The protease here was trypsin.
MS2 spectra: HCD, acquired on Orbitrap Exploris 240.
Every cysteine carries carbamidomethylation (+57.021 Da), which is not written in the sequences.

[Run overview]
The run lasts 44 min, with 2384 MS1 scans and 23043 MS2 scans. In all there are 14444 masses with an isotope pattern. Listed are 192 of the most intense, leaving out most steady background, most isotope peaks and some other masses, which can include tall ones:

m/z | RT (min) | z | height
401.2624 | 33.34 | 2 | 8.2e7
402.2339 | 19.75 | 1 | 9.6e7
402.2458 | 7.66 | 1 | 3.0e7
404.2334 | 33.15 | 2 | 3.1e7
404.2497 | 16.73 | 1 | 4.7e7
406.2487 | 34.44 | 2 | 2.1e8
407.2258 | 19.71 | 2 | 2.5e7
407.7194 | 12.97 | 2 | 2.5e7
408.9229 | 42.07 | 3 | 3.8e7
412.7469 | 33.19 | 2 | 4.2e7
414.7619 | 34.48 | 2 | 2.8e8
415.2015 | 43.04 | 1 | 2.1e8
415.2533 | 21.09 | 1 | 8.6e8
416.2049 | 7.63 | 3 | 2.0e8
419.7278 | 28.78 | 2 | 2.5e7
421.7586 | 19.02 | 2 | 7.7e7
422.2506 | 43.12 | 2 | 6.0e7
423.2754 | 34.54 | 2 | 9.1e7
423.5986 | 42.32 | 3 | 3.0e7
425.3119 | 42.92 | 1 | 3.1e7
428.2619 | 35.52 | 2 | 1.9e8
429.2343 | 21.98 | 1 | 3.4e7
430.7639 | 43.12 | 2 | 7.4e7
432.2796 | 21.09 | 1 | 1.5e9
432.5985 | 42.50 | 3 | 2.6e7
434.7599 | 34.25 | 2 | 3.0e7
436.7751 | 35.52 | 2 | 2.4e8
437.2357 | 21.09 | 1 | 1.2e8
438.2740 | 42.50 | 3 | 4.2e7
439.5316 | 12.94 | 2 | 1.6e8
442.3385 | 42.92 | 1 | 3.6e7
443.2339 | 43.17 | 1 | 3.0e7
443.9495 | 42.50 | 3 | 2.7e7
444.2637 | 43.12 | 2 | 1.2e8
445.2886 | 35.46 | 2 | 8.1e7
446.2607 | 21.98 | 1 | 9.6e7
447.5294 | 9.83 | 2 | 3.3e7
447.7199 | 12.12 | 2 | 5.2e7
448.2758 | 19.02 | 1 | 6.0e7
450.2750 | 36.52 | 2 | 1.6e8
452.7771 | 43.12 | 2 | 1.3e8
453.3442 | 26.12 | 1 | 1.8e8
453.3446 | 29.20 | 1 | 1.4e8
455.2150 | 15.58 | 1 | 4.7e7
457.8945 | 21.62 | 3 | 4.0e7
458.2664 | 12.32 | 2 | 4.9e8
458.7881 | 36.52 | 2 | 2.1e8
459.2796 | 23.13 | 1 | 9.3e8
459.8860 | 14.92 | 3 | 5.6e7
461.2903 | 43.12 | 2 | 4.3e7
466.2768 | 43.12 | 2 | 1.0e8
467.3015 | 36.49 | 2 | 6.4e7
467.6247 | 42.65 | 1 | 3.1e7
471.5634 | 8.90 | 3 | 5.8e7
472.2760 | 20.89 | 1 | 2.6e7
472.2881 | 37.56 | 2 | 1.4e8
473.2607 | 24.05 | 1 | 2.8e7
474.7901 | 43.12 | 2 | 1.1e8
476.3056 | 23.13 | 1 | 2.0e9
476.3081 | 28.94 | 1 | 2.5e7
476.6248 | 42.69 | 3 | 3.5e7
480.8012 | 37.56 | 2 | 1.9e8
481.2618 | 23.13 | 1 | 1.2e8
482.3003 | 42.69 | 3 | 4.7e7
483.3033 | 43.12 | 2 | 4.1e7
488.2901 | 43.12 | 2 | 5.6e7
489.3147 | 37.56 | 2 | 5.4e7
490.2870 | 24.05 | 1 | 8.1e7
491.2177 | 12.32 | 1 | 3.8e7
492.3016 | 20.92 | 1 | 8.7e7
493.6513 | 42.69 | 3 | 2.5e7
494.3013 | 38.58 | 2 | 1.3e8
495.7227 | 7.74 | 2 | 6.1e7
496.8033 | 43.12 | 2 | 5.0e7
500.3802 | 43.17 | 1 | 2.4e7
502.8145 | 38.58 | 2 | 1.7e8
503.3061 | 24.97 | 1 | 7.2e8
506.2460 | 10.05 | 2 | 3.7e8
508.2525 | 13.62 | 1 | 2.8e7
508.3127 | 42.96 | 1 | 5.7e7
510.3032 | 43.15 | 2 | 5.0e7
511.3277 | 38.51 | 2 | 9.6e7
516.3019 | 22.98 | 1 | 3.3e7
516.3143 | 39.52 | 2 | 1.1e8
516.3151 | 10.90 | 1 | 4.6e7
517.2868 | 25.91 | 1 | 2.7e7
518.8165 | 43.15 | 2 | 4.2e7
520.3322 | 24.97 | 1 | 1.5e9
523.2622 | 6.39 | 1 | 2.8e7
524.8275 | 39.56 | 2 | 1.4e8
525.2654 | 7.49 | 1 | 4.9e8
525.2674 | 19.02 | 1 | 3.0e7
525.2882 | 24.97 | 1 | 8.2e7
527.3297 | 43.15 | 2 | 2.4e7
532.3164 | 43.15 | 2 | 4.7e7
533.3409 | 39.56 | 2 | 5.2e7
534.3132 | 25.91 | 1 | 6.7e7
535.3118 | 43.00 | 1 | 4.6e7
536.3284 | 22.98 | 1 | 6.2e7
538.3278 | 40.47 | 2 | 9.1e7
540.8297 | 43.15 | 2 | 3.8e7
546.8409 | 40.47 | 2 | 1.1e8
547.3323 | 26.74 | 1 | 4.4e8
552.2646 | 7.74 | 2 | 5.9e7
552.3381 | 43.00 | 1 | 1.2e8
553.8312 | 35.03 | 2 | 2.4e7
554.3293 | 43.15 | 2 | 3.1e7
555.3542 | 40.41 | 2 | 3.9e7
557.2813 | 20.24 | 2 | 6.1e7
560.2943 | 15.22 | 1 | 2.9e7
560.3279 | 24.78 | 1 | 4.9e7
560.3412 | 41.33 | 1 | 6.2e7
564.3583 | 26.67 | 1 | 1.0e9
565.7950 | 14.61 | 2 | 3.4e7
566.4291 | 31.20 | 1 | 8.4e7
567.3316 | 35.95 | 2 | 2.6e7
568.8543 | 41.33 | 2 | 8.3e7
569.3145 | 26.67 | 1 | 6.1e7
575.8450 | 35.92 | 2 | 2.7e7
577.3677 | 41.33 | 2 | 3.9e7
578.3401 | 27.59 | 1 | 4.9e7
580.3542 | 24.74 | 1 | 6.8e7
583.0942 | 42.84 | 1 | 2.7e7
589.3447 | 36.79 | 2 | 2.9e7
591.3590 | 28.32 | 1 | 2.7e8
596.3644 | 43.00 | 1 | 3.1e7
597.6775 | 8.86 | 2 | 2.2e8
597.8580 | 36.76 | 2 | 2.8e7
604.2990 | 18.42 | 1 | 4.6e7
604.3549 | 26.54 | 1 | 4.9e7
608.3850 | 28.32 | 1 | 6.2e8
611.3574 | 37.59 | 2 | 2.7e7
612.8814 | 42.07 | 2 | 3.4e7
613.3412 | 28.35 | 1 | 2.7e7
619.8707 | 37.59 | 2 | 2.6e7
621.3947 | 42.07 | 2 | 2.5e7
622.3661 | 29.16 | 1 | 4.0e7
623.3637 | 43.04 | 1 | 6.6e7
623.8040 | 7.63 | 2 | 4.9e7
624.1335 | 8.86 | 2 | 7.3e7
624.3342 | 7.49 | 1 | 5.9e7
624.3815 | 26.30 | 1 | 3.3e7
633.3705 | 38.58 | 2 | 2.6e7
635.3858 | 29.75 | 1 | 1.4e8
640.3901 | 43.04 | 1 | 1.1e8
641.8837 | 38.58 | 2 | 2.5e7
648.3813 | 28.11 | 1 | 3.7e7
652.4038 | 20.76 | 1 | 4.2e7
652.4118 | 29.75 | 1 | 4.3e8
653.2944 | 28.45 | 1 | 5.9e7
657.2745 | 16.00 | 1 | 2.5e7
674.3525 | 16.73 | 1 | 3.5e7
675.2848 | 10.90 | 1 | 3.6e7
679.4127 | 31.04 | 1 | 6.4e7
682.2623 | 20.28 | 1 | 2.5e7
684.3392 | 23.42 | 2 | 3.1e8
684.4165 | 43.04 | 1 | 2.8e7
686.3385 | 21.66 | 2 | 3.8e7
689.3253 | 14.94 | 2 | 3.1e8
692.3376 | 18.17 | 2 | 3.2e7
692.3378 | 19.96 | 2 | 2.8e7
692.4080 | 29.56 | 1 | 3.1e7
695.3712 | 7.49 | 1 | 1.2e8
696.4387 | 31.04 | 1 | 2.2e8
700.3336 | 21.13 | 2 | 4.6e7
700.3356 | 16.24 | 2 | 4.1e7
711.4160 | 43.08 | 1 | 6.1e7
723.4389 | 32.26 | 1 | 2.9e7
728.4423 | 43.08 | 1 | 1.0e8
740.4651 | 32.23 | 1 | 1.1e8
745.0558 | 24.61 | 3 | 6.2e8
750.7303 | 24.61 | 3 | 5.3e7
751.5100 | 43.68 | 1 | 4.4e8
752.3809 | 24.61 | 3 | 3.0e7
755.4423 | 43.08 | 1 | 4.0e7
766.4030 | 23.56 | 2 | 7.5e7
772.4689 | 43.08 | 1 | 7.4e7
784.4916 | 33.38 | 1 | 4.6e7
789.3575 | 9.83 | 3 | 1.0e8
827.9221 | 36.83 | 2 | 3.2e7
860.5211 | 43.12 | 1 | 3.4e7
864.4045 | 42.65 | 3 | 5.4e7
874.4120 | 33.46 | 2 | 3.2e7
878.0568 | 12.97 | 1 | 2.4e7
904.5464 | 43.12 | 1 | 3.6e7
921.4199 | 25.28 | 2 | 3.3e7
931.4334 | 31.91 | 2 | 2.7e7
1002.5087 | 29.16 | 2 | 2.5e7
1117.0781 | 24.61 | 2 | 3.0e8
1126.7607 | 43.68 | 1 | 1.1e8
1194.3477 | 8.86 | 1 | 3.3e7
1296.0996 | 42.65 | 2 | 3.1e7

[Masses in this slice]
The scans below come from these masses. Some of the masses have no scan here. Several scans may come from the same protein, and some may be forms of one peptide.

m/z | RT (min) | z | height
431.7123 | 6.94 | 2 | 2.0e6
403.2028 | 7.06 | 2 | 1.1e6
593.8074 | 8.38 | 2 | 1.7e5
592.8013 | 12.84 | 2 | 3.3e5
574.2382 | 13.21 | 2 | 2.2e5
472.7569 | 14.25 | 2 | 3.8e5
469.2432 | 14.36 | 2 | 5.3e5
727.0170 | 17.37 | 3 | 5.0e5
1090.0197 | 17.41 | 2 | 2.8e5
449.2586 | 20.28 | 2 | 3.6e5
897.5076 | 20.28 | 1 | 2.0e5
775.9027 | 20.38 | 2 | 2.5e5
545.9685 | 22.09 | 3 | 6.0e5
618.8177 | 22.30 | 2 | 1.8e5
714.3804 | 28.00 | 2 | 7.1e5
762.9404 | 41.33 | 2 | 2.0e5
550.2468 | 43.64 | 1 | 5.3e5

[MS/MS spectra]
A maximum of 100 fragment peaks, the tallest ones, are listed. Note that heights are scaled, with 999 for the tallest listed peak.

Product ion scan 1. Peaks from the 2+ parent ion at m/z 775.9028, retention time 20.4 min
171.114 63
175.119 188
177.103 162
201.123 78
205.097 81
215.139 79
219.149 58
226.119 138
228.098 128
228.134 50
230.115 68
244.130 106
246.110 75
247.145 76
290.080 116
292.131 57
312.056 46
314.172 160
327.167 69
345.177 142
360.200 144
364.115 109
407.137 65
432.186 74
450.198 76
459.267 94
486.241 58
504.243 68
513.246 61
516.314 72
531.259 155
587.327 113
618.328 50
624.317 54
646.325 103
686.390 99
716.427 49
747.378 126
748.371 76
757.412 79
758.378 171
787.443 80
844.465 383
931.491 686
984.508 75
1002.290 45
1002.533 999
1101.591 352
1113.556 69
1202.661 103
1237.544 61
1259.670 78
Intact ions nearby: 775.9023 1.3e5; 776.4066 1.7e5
Labelled peaks: 171.11 is internal-VA, 175.12 is y(1), 177.10 is a(2), 201.12 is internal-TV, 205.10 is b(2), 228.10 is internal-SGT-H2O, 228.13 is internal-VQ, 246.11 is internal-SGT, 292.13 is b(3), 345.18 is internal-SGTV, 360.20 is y(3), 432.19 is b(5)-H2O, 450.20 is b(5), 459.27 is y(4), 531.26 is b(6)-H2O, 587.33 is y(5), 686.39 is y(6), 787.44 is y(7), 844.47 is y(8), 931.49 is y(9), 1002.53 is y(10), 1101.59 is y(11), 1202.66 is y(12), 1259.67 is y(13)
Hits:
1. GFSGTVASGTVQVGQR, 0.99

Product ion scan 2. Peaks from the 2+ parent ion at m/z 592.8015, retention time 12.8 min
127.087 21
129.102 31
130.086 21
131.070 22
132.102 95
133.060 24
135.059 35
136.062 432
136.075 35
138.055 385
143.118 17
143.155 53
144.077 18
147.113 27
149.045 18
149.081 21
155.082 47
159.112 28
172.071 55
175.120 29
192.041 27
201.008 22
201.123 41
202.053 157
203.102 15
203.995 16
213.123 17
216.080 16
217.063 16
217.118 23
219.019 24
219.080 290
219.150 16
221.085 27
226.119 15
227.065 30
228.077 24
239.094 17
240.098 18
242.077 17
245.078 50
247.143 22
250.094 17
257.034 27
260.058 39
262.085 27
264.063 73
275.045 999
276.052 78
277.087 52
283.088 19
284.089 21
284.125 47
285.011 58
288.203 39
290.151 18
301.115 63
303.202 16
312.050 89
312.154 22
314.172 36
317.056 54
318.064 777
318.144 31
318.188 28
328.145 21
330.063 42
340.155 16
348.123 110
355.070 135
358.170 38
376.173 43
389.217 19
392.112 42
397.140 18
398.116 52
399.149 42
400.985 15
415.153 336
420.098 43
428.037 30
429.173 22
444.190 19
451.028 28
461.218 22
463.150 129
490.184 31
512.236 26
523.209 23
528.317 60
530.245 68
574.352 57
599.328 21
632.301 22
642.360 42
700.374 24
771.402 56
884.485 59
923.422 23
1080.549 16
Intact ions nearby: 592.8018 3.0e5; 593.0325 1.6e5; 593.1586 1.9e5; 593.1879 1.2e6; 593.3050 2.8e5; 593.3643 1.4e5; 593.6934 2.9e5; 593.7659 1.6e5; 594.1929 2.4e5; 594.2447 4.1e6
Labelled peaks: 129.10 is y(1)-H2O, 130.09 is y(1)-NH3, 144.08 is a(2), 147.11 is y(1), 172.07 is b(2), 284.09 is b(3)-NH3, 301.12 is b(3), 303.20 is y(3), 528.32 is y(5), 642.36 is y(6), 771.40 is y(7), 884.49 is y(8)
Hits:
1. NGELENPQGVK, 0.90

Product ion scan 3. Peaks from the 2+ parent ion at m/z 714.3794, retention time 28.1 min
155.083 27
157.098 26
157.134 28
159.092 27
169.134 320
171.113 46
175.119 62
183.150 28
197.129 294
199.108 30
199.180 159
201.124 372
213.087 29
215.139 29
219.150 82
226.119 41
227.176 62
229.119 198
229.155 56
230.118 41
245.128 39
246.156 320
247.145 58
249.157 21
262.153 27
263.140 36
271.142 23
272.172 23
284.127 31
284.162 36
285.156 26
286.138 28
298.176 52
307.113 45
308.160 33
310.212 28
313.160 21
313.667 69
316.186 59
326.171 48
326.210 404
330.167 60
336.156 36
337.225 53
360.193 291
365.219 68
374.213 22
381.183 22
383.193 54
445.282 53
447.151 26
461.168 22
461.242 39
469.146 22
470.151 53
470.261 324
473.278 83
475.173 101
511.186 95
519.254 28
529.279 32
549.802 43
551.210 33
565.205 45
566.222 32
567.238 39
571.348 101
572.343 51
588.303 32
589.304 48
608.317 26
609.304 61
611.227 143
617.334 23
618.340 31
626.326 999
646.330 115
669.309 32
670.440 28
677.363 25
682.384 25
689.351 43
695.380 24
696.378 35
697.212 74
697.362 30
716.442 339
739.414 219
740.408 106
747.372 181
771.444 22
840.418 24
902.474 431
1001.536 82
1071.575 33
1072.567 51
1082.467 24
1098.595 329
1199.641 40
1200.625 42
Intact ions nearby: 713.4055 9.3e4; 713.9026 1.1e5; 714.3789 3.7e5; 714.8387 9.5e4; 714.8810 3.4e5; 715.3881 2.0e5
Labelled peaks: 175.12 is y(1), 201.12 is a(2), 229.12 is b(2), 246.16 is y(2), 284.13 is internal-PAD, 298.18 is internal-TPV, 313.67 is y(6) 2+, 330.17 is b(3), 360.19 is internal-PVY, 461.24 is internal-TPVY, 473.28 is internal-PVYL, 529.28 is y(5), 549.80 is y(10) 2+, 608.32 is y(6)-H2O, 609.30 is y(6)-NH3, 626.33 is y(6), 689.35 is b(6), 739.41 is y(7), 902.47 is y(8), 1001.54 is y(9), 1098.60 is y(10), 1199.64 is y(11)
Hits:
1. DITPVYLPPADAR, 0.99

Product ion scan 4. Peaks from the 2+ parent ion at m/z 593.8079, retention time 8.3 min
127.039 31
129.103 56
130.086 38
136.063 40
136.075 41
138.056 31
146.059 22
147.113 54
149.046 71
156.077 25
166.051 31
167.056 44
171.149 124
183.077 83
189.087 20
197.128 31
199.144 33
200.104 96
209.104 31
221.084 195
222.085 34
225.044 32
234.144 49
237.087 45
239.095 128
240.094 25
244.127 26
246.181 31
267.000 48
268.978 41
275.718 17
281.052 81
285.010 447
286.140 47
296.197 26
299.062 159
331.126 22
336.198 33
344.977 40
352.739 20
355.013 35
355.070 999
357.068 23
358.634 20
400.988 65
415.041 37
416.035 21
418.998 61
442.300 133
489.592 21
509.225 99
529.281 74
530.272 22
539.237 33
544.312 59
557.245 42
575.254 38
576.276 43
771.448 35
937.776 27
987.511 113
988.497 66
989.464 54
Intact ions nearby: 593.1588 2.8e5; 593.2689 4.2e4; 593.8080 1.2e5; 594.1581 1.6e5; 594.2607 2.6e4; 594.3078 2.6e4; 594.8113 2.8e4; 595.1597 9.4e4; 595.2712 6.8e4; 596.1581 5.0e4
Labelled peaks: 129.10 is y(1)-H2O, 130.09 is y(1)-NH3, 147.11 is y(1), 183.08 is b(2)-NH3, 200.10 is b(2), 246.18 is y(2), 442.30 is y(4), 987.51 is y(9)
Hits:
1. AQSENSQPVVK, 0.90

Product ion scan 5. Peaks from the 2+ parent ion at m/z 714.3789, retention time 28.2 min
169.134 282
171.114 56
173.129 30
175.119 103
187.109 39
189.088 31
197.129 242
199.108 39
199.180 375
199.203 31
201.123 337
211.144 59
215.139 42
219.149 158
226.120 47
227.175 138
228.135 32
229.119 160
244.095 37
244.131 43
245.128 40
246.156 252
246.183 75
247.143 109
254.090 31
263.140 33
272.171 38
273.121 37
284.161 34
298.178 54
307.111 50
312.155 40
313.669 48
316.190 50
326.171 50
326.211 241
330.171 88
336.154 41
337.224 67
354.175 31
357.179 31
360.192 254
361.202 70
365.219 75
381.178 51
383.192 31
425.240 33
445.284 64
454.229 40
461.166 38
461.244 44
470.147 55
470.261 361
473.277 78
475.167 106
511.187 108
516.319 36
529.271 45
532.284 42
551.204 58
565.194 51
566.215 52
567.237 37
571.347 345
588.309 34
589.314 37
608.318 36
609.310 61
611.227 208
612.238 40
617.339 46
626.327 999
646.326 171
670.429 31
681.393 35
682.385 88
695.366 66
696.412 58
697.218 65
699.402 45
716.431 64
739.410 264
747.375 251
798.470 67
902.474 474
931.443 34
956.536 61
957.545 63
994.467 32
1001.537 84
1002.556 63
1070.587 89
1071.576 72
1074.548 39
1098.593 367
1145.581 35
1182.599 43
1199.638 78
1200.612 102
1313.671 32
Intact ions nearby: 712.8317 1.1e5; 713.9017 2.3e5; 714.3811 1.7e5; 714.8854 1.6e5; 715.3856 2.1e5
Same precursor as scan 3 and at about the same time. The peaks in common include scan 3's y(5), y(6), y(6) 2+, y(7), y(8), y(9), y(10) and y(11).
Labelled peaks: 175.12 is y(1), 201.12 is a(2), 229.12 is b(2), 246.16 is y(2), 298.18 is internal-TPV, 312.16 is b(3)-H2O, 313.67 is y(6) 2+, 330.17 is b(3), 360.19 is internal-PVY, 361.20 is y(7)-H2O 2+, 381.18 is internal-PPAD, 473.28 is internal-PVYL, 529.27 is y(5), 608.32 is y(6)-H2O, 626.33 is y(6), 739.41 is y(7), 902.47 is y(8), 1001.54 is y(9), 1098.59 is y(10), 1182.60 is b(11), 1199.64 is y(11)
Hits:
1. DITPVYLPPADAR, 0.99
Further peaks fit a co-eluting peptide: ILENGTVQPLDVK (2+), giving 227.18 is b(2), 246.18 is y(2), 470.26 is b(4), 571.35 is y(5), 699.40 is y(6), 798.47 is y(7), 956.54 is y(9), 1070.59 is y(10)

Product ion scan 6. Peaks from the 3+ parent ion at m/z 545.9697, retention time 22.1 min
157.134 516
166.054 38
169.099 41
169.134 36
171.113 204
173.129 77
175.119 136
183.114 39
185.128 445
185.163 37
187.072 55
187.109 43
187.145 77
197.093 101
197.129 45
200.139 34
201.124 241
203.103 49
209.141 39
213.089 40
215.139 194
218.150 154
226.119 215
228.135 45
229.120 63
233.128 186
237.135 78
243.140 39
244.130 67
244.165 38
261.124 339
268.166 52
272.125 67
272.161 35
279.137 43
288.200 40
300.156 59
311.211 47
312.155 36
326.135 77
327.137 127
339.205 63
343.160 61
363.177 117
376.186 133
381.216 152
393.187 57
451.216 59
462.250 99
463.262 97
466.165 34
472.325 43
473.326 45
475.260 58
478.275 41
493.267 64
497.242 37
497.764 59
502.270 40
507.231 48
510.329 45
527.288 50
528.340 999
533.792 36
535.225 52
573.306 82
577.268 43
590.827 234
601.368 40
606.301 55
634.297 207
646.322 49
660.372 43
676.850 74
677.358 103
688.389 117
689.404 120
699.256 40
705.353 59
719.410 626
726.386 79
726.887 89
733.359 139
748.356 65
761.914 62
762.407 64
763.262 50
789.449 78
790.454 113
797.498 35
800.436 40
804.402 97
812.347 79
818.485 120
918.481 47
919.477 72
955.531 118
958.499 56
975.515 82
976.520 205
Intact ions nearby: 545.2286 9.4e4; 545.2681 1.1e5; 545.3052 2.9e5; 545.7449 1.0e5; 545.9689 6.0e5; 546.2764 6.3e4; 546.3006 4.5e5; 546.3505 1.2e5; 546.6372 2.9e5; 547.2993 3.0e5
Labelled peaks: 157.13 is a(2), 185.13 is b(2), 200.14 is y(2)-H2O, 201.12 is y(2)-NH3, 218.15 is y(2), 226.12 is internal-PAG, 228.14 is internal-AVG, 268.17 is internal-VPA, 272.13 is internal-VGD, 339.21 is internal-PAGI, 343.16 is internal-AVGD, 363.18 is internal-PQH, 381.22 is y(3), 462.25 is internal-PQHV, 478.28 is y(9) 2+, 502.27 is internal-PAGIY, 533.79 is y(10)-NH3 2+, 573.31 is internal-PAGIYA, 590.83 is y(11) 2+, 676.85 is y(13) 2+, 719.41 is y(7), 726.39 is y(14) 2+, 726.89 is y(14) 2+ M+1, 761.91 is y(15) 2+, 818.49 is y(8), 955.53 is y(9)
Hits:
1. LAVGDPQHVPAGIYAK, 0.99
Further peaks fit a co-eluting peptide: LGETSEAILR (2+), giving 171.11 is b(2), 175.12 is y(1), 300.16 is b(3), 472.33 is y(4), 601.37 is y(5), 789.45 is y(7), 975.52 is y(9)

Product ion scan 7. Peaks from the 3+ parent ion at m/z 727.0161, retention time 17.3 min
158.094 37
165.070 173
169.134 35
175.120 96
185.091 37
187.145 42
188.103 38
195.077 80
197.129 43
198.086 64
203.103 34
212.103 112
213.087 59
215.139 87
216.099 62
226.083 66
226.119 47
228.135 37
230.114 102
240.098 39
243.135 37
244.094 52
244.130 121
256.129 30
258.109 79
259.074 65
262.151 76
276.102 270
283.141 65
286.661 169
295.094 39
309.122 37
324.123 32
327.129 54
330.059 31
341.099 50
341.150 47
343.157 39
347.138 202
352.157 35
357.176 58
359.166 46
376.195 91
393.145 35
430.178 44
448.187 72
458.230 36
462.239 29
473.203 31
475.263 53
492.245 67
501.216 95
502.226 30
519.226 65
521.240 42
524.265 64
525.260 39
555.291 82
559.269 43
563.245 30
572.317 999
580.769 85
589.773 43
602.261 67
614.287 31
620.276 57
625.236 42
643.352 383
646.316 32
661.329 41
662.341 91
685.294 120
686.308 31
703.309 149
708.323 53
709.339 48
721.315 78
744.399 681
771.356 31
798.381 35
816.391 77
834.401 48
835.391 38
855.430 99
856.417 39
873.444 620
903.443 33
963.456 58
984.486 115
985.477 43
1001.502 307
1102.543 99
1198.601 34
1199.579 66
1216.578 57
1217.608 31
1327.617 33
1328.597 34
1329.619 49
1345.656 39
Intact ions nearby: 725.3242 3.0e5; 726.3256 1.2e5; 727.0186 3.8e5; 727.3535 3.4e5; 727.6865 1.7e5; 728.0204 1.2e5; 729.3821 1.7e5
Labelled peaks: 158.09 is y(1)-NH3, 169.13 is internal-PV-CO, 175.12 is y(1), 185.09 is internal-TT-H2O, 187.15 is internal-TL-CO, 188.10 is internal-NT-CO, 197.13 is internal-PV, 198.09 is internal-NT-H2O, 203.10 is internal-TT, 212.10 is b(2)-CH4SO, 215.14 is internal-TL, 216.10 is internal-NT, 226.08 is internal-EN-H2O, 226.12 is internal-ATA-H2O, 230.11 is internal-TQ, 240.10 is internal-QE-H2O, 243.14 is internal-LE, 244.09 is internal-EN, 244.13 is internal-ATA, 258.11 is internal-QE, 259.07 is b(2)-NH3, 262.15 is y(2), 276.10 is b(2), 283.14 is b(3)-CH4SO, 286.66 is y(5) 2+, 347.14 is b(3), 357.18 is internal-LEN, 359.17 is y(3)-NH3, 376.20 is y(3), 430.18 is b(4)-H2O, 448.19 is b(4), 458.23 is y(4)-NH3, 473.20 is internal-ENTQ, 475.26 is y(4), 492.25 is y(9)-H2O 2+, 501.22 is b(5)-H2O, 519.23 is b(5), 555.29 is y(5)-NH3, 572.32 is y(5), 602.26 is b(6)-H2O, 620.28 is b(6), 643.35 is y(6), 703.31 is b(7)-H2O, 721.32 is b(7), 744.40 is y(7), 816.39 is b(8)-H2O, 834.40 is b(8), 855.43 is y(8)-H2O, 856.42 is y(8)-NH3, 873.44 is y(8), 963.46 is b(9), 984.49 is y(9)-NH3, 1001.50 is y(9), 1102.54 is y(10), 1199.58 is y(11)-NH3, 1216.58 is y(11), 1327.62 is y(12)-H2O, 1328.60 is y(12)-NH3
Hits:
1. M[Oxidation]QATATTLENTQETAPVNSR, 0.99

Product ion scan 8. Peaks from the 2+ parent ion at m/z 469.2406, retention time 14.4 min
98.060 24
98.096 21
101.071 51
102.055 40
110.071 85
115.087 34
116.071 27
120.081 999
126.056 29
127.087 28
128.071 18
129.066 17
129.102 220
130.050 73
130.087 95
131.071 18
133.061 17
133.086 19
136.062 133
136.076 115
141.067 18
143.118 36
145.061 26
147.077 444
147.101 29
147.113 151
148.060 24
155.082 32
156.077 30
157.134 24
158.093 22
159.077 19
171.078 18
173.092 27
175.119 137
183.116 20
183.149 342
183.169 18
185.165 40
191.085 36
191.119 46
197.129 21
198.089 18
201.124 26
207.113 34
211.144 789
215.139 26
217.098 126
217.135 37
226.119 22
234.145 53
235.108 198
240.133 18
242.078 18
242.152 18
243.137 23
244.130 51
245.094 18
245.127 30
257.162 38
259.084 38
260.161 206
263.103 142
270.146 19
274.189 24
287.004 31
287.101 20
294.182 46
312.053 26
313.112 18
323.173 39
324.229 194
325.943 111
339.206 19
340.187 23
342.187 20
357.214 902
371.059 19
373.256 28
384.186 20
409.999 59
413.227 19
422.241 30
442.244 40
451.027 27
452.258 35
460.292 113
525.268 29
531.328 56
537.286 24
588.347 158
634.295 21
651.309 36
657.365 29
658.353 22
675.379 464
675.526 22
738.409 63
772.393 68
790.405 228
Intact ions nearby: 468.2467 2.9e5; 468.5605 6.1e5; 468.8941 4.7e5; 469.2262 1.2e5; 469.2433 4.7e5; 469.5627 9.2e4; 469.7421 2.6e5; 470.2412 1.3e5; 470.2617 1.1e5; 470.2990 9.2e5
Labelled peaks: 120.08 is immonium F, 158.09 is y(1)-NH3, 175.12 is y(1), 235.11 is a(2), 245.09 is b(2)-H2O, 257.16 is y(2)-NH3, 263.10 is b(2), 274.19 is y(2), 357.21 is internal-ASVV, 373.26 is y(3), 460.29 is y(4), 531.33 is y(5), 588.35 is y(6), 657.37 is y(7)-H2O, 658.35 is y(7)-NH3, 675.38 is y(7), 772.39 is y(8)-H2O, 790.41 is y(8)
Hits:
1. FDSGASVVR, 0.99

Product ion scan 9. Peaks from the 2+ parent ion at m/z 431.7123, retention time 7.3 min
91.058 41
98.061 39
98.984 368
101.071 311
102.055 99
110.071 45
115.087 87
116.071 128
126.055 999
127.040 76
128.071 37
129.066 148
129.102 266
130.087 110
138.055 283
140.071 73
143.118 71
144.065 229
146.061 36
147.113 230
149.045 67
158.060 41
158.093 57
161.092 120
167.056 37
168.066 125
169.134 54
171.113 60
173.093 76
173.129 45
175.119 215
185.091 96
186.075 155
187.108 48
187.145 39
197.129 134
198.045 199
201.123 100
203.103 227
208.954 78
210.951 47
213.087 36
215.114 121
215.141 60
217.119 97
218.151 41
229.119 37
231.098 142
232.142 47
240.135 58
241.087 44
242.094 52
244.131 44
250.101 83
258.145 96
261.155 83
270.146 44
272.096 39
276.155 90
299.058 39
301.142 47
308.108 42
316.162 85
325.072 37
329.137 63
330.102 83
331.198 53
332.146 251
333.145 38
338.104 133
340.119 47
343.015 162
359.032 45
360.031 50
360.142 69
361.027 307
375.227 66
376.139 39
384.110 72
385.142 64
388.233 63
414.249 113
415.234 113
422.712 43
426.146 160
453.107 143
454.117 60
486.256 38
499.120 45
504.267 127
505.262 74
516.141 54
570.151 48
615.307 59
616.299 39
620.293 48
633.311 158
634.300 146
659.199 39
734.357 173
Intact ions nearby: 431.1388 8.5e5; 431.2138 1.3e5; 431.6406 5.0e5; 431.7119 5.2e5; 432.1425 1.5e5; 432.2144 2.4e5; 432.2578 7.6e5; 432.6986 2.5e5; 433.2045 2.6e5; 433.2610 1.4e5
Labelled peaks: 101.07 is a(2), 102.06 is immonium E, 129.07 is b(2), 129.10 is y(1)-H2O, 130.09 is y(1)-NH3, 147.11 is y(1), 258.15 is y(2)-H2O, 276.16 is y(2), 375.23 is y(3), 422.71 is precursor-H2O 2+, 486.26 is y(4)-H2O, 504.27 is y(4), 633.31 is y(5), 734.36 is y(6)
Hits:
1. GATEEVEK, 0.99

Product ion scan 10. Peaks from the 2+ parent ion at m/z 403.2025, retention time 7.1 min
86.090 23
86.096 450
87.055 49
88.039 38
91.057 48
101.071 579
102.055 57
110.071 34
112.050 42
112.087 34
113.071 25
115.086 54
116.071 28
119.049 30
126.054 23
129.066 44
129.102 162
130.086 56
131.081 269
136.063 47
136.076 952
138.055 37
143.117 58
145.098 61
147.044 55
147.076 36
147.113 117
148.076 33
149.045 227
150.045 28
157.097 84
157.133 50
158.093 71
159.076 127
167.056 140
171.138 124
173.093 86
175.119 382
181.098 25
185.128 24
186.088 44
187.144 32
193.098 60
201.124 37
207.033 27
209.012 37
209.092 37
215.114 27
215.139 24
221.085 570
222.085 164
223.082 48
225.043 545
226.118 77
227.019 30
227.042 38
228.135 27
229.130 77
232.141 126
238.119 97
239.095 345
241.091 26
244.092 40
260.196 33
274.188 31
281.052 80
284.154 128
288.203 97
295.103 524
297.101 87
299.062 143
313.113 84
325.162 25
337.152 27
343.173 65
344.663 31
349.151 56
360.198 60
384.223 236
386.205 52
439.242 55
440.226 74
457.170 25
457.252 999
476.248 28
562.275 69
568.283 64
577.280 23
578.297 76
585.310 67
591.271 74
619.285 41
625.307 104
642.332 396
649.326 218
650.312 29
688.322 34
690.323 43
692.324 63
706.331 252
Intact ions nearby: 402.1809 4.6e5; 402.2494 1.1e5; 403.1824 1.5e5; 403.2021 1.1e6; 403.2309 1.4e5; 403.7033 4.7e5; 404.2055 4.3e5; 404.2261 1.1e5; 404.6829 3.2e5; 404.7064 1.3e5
Labelled peaks: 101.07 is immonium Q, 112.09 is immonium R-NH3, 136.08 is immonium Y, 158.09 is y(1)-NH3, 175.12 is y(1), 193.10 is a(2), 215.11 is y(2)-NH3, 229.13 is y(4) 2+, 232.14 is y(2), 343.17 is y(3)-NH3, 349.15 is b(3), 360.20 is y(3), 439.24 is y(4)-H2O, 440.23 is y(4)-NH3, 457.25 is y(4), 568.28 is y(5)-NH3, 585.31 is y(5), 625.31 is y(6)-NH3, 642.33 is y(6)
Hits:
1. YGQPQGR, 0.99

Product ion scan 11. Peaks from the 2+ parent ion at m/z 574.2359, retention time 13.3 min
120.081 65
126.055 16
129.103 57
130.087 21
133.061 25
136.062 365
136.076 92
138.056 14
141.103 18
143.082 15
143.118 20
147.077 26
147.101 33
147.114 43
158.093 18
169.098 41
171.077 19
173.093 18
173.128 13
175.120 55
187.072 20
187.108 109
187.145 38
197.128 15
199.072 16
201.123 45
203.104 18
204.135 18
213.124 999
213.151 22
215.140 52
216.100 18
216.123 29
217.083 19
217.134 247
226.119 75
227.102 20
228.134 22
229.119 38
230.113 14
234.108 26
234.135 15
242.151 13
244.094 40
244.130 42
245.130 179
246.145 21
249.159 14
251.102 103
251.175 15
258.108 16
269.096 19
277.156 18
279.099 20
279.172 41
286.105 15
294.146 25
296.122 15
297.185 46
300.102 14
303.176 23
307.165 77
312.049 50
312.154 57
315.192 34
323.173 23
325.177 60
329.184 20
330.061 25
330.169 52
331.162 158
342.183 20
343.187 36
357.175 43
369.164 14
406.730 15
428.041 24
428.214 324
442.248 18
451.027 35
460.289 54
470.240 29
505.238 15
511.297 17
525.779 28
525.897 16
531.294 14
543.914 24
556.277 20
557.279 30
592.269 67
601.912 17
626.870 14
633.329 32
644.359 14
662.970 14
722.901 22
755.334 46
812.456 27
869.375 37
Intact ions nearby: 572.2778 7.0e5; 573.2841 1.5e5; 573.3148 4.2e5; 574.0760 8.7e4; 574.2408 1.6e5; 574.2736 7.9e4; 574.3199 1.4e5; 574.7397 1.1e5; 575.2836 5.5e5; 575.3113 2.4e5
Labelled peaks: 136.08 is immonium Y, 158.09 is y(1)-NH3, 175.12 is y(1), 251.10 is a(2), 279.10 is b(2), 303.18 is y(3), 369.16 is y(7)-H2O 2+, 505.24 is y(5), 592.27 is y(6), 755.33 is y(7), 869.38 is y(8)
Hits:
1. DYNYSSDAGR, 0.90

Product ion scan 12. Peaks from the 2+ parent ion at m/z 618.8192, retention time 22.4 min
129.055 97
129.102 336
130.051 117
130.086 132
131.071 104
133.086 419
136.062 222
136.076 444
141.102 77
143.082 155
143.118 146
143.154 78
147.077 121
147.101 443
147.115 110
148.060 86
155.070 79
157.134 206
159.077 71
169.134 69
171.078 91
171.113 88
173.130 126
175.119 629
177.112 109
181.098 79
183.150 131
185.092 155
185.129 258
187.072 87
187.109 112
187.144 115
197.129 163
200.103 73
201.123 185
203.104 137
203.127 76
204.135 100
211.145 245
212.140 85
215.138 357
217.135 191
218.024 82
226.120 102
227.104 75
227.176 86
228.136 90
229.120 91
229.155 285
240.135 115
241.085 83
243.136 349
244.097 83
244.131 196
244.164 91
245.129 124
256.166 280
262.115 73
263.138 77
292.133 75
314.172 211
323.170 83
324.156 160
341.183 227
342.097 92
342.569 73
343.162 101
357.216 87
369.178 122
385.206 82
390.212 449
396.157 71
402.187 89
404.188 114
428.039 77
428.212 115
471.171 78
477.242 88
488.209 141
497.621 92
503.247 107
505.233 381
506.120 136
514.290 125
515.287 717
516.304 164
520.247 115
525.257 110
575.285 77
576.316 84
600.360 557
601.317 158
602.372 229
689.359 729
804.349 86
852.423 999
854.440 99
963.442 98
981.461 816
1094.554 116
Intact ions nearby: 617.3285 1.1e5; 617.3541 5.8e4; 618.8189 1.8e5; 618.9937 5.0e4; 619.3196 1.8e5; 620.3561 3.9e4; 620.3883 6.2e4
Labelled peaks: 136.08 is immonium Y, 143.08 is b(2), 175.12 is y(1), 256.17 is b(3), 314.17 is internal-AIE, 357.22 is a(4), 385.21 is b(4), 404.19 is y(3), 488.21 is y(4)-NH3, 505.23 is y(4), 689.36 is y(6), 852.42 is y(7), 963.44 is y(8)-H2O, 981.46 is y(8), 1094.55 is y(9)
Hits:
1. AAIEYAITNDR, 0.99

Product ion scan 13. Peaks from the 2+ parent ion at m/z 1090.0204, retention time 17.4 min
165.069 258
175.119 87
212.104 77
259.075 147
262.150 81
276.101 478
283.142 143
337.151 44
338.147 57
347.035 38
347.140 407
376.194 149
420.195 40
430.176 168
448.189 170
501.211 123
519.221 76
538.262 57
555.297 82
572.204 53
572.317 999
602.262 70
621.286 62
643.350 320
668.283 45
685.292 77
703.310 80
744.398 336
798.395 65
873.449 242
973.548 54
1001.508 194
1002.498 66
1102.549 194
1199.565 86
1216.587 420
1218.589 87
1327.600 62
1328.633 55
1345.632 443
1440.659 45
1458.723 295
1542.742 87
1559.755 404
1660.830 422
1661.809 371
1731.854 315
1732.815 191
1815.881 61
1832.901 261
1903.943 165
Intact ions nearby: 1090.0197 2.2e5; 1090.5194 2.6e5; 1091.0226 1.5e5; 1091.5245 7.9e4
Same neutral mass as scan 7, in a different charge state and at about the same time. Recurring here: that scan's y(3), y(5), y(6), y(7), y(8), y(9), y(10) and y(11).
Labelled peaks: 175.12 is y(1), 212.10 is b(2)-CH4SO, 259.08 is b(2)-NH3, 262.15 is y(2), 276.10 is b(2), 283.14 is b(3)-CH4SO, 347.14 is b(3), 376.19 is y(3), 420.20 is a(4), 430.18 is b(4)-H2O, 448.19 is b(4), 501.21 is b(5)-H2O, 519.22 is b(5), 555.30 is y(5)-NH3, 572.32 is y(5), 602.26 is b(6)-H2O, 643.35 is y(6), 703.31 is b(7)-H2O, 744.40 is y(7), 873.45 is y(8), 1001.51 is y(9), 1102.55 is y(10), 1199.57 is y(11)-NH3, 1216.59 is y(11), 1327.60 is y(12)-H2O, 1328.63 is y(12)-NH3, 1345.63 is y(12), 1458.72 is y(13), 1542.74 is y(14)-NH3, 1559.76 is y(14), 1660.83 is y(15), 1731.85 is y(16), 1815.88 is y(17)-NH3, 1832.90 is y(17), 1903.94 is y(18)
Hits:
1. M[Oxidation]QATATTLENTQETAPVNSR, 0.99

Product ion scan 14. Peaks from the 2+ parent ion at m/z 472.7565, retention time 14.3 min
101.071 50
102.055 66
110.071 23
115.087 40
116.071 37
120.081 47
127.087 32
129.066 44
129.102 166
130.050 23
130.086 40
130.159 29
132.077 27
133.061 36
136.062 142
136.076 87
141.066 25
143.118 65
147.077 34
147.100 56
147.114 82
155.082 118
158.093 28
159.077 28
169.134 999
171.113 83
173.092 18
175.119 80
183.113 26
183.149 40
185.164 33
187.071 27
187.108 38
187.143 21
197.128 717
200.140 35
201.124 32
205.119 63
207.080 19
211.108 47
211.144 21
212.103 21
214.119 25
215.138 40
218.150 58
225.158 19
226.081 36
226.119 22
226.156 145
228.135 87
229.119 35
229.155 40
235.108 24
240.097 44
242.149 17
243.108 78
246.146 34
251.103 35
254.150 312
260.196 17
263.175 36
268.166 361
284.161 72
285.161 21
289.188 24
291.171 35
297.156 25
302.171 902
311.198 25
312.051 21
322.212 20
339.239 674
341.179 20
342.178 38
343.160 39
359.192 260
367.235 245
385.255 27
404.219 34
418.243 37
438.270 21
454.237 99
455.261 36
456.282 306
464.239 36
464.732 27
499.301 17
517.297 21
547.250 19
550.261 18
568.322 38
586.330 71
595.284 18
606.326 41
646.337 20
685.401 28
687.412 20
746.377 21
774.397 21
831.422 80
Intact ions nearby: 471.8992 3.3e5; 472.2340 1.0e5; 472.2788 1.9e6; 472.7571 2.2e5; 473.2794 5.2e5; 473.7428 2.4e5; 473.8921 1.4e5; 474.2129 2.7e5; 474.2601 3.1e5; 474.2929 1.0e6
Labelled peaks: 101.07 is immonium Q, 102.06 is immonium E, 129.10 is y(1)-H2O, 130.09 is y(1)-NH3, 143.12 is a(2), 147.11 is y(1), 171.11 is b(2), 200.14 is y(2)-H2O, 201.12 is y(2)-NH3, 218.15 is y(2), 289.19 is y(3), 404.22 is y(4), 464.24 is precursor-NH3 2+, 517.30 is y(5), 774.40 is y(7), 831.42 is y(8)
Hits:
1. LGEQLDAAK, 0.90

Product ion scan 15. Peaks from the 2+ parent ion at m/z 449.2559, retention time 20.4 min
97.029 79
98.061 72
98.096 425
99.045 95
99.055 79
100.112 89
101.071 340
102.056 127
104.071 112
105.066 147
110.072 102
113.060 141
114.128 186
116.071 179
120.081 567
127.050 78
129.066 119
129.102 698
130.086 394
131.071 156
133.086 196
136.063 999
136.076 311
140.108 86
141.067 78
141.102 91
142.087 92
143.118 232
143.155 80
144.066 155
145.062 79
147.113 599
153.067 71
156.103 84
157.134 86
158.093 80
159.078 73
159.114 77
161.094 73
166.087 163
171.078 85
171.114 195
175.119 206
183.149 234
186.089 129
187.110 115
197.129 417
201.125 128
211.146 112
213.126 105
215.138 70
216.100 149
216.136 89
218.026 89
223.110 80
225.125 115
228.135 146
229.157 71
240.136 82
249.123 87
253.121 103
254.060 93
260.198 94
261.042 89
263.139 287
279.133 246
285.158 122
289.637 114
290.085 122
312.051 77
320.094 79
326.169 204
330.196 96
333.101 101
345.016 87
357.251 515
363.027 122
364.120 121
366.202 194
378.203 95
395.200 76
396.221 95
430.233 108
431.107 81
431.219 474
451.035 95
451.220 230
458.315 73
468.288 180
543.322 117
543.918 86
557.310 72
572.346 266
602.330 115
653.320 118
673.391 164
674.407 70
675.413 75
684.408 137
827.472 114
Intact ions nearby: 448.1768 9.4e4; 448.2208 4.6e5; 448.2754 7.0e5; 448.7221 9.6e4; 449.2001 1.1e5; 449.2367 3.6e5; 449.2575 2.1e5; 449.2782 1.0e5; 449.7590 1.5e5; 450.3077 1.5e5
Labelled peaks: 101.07 is immonium Q, 129.10 is y(1)-H2O, 130.09 is y(1)-NH3, 147.11 is y(1), 197.13 is a(2), 225.13 is b(2), 260.20 is y(2), 326.17 is b(3), 357.25 is y(3), 468.29 is y(4)-NH3, 572.35 is y(5), 673.39 is y(6)
Hits:
1. [Gln->pyro-Glu]-QLTSQPIK, 0.99

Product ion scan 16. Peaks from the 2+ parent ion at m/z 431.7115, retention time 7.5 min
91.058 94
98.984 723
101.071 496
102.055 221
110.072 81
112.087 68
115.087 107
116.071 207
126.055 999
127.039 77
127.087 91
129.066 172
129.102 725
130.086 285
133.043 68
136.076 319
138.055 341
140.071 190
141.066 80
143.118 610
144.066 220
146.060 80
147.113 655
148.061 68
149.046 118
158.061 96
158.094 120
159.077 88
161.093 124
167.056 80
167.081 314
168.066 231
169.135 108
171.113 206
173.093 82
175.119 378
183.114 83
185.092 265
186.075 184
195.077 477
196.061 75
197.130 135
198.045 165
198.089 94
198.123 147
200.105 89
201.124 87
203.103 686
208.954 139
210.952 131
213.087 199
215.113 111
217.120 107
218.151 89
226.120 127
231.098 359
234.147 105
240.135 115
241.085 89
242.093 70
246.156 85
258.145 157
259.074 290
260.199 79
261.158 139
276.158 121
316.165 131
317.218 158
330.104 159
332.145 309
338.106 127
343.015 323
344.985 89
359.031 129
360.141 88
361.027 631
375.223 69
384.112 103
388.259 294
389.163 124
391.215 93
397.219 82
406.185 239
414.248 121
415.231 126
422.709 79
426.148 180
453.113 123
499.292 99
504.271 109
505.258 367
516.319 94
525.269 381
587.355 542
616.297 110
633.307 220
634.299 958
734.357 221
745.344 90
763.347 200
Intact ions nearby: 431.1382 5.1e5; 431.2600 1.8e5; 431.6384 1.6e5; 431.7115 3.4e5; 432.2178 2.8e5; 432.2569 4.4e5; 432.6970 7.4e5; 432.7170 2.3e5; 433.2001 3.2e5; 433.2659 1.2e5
The same precursor as scan 9 and at about the same time. Recurring here: that scan's b(2), y(1), y(2), y(3), y(4), y(5) and y(6).
Labelled peaks: 101.07 is a(2), 102.06 is immonium E, 129.07 is b(2), 129.10 is y(1)-H2O, 130.09 is y(1)-NH3, 147.11 is y(1), 258.15 is y(2)-H2O, 276.16 is y(2), 375.22 is y(3), 422.71 is precursor-H2O 2+, 504.27 is y(4), 633.31 is y(5), 734.36 is y(6)
Hits:
1. GATEEVEK, 0.90

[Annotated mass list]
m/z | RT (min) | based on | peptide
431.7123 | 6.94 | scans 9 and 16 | GATEEVEK
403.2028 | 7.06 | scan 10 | YGQPQGR
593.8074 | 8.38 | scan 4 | AQSENSQPVVK
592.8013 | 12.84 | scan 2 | NGELENPQGVK
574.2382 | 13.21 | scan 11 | DYNYSSDAGR
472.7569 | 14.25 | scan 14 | LGEQLDAAK
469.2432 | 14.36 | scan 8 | FDSGASVVR
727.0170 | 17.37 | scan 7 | M[Oxidation]QATATTLENTQETAPVNSR
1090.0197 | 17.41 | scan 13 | M[Oxidation]QATATTLENTQETAPVNSR
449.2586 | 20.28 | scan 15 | [Gln->pyro-Glu]-QLTSQPIK
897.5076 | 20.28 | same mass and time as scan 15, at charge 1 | [Gln->pyro-Glu]-QLTSQPIK
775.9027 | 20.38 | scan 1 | GFSGTVASGTVQVGQR
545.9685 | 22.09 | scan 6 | LAVGDPQHVPAGIYAK
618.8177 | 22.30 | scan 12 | AAIEYAITNDR
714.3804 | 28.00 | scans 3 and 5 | DITPVYLPPADAR
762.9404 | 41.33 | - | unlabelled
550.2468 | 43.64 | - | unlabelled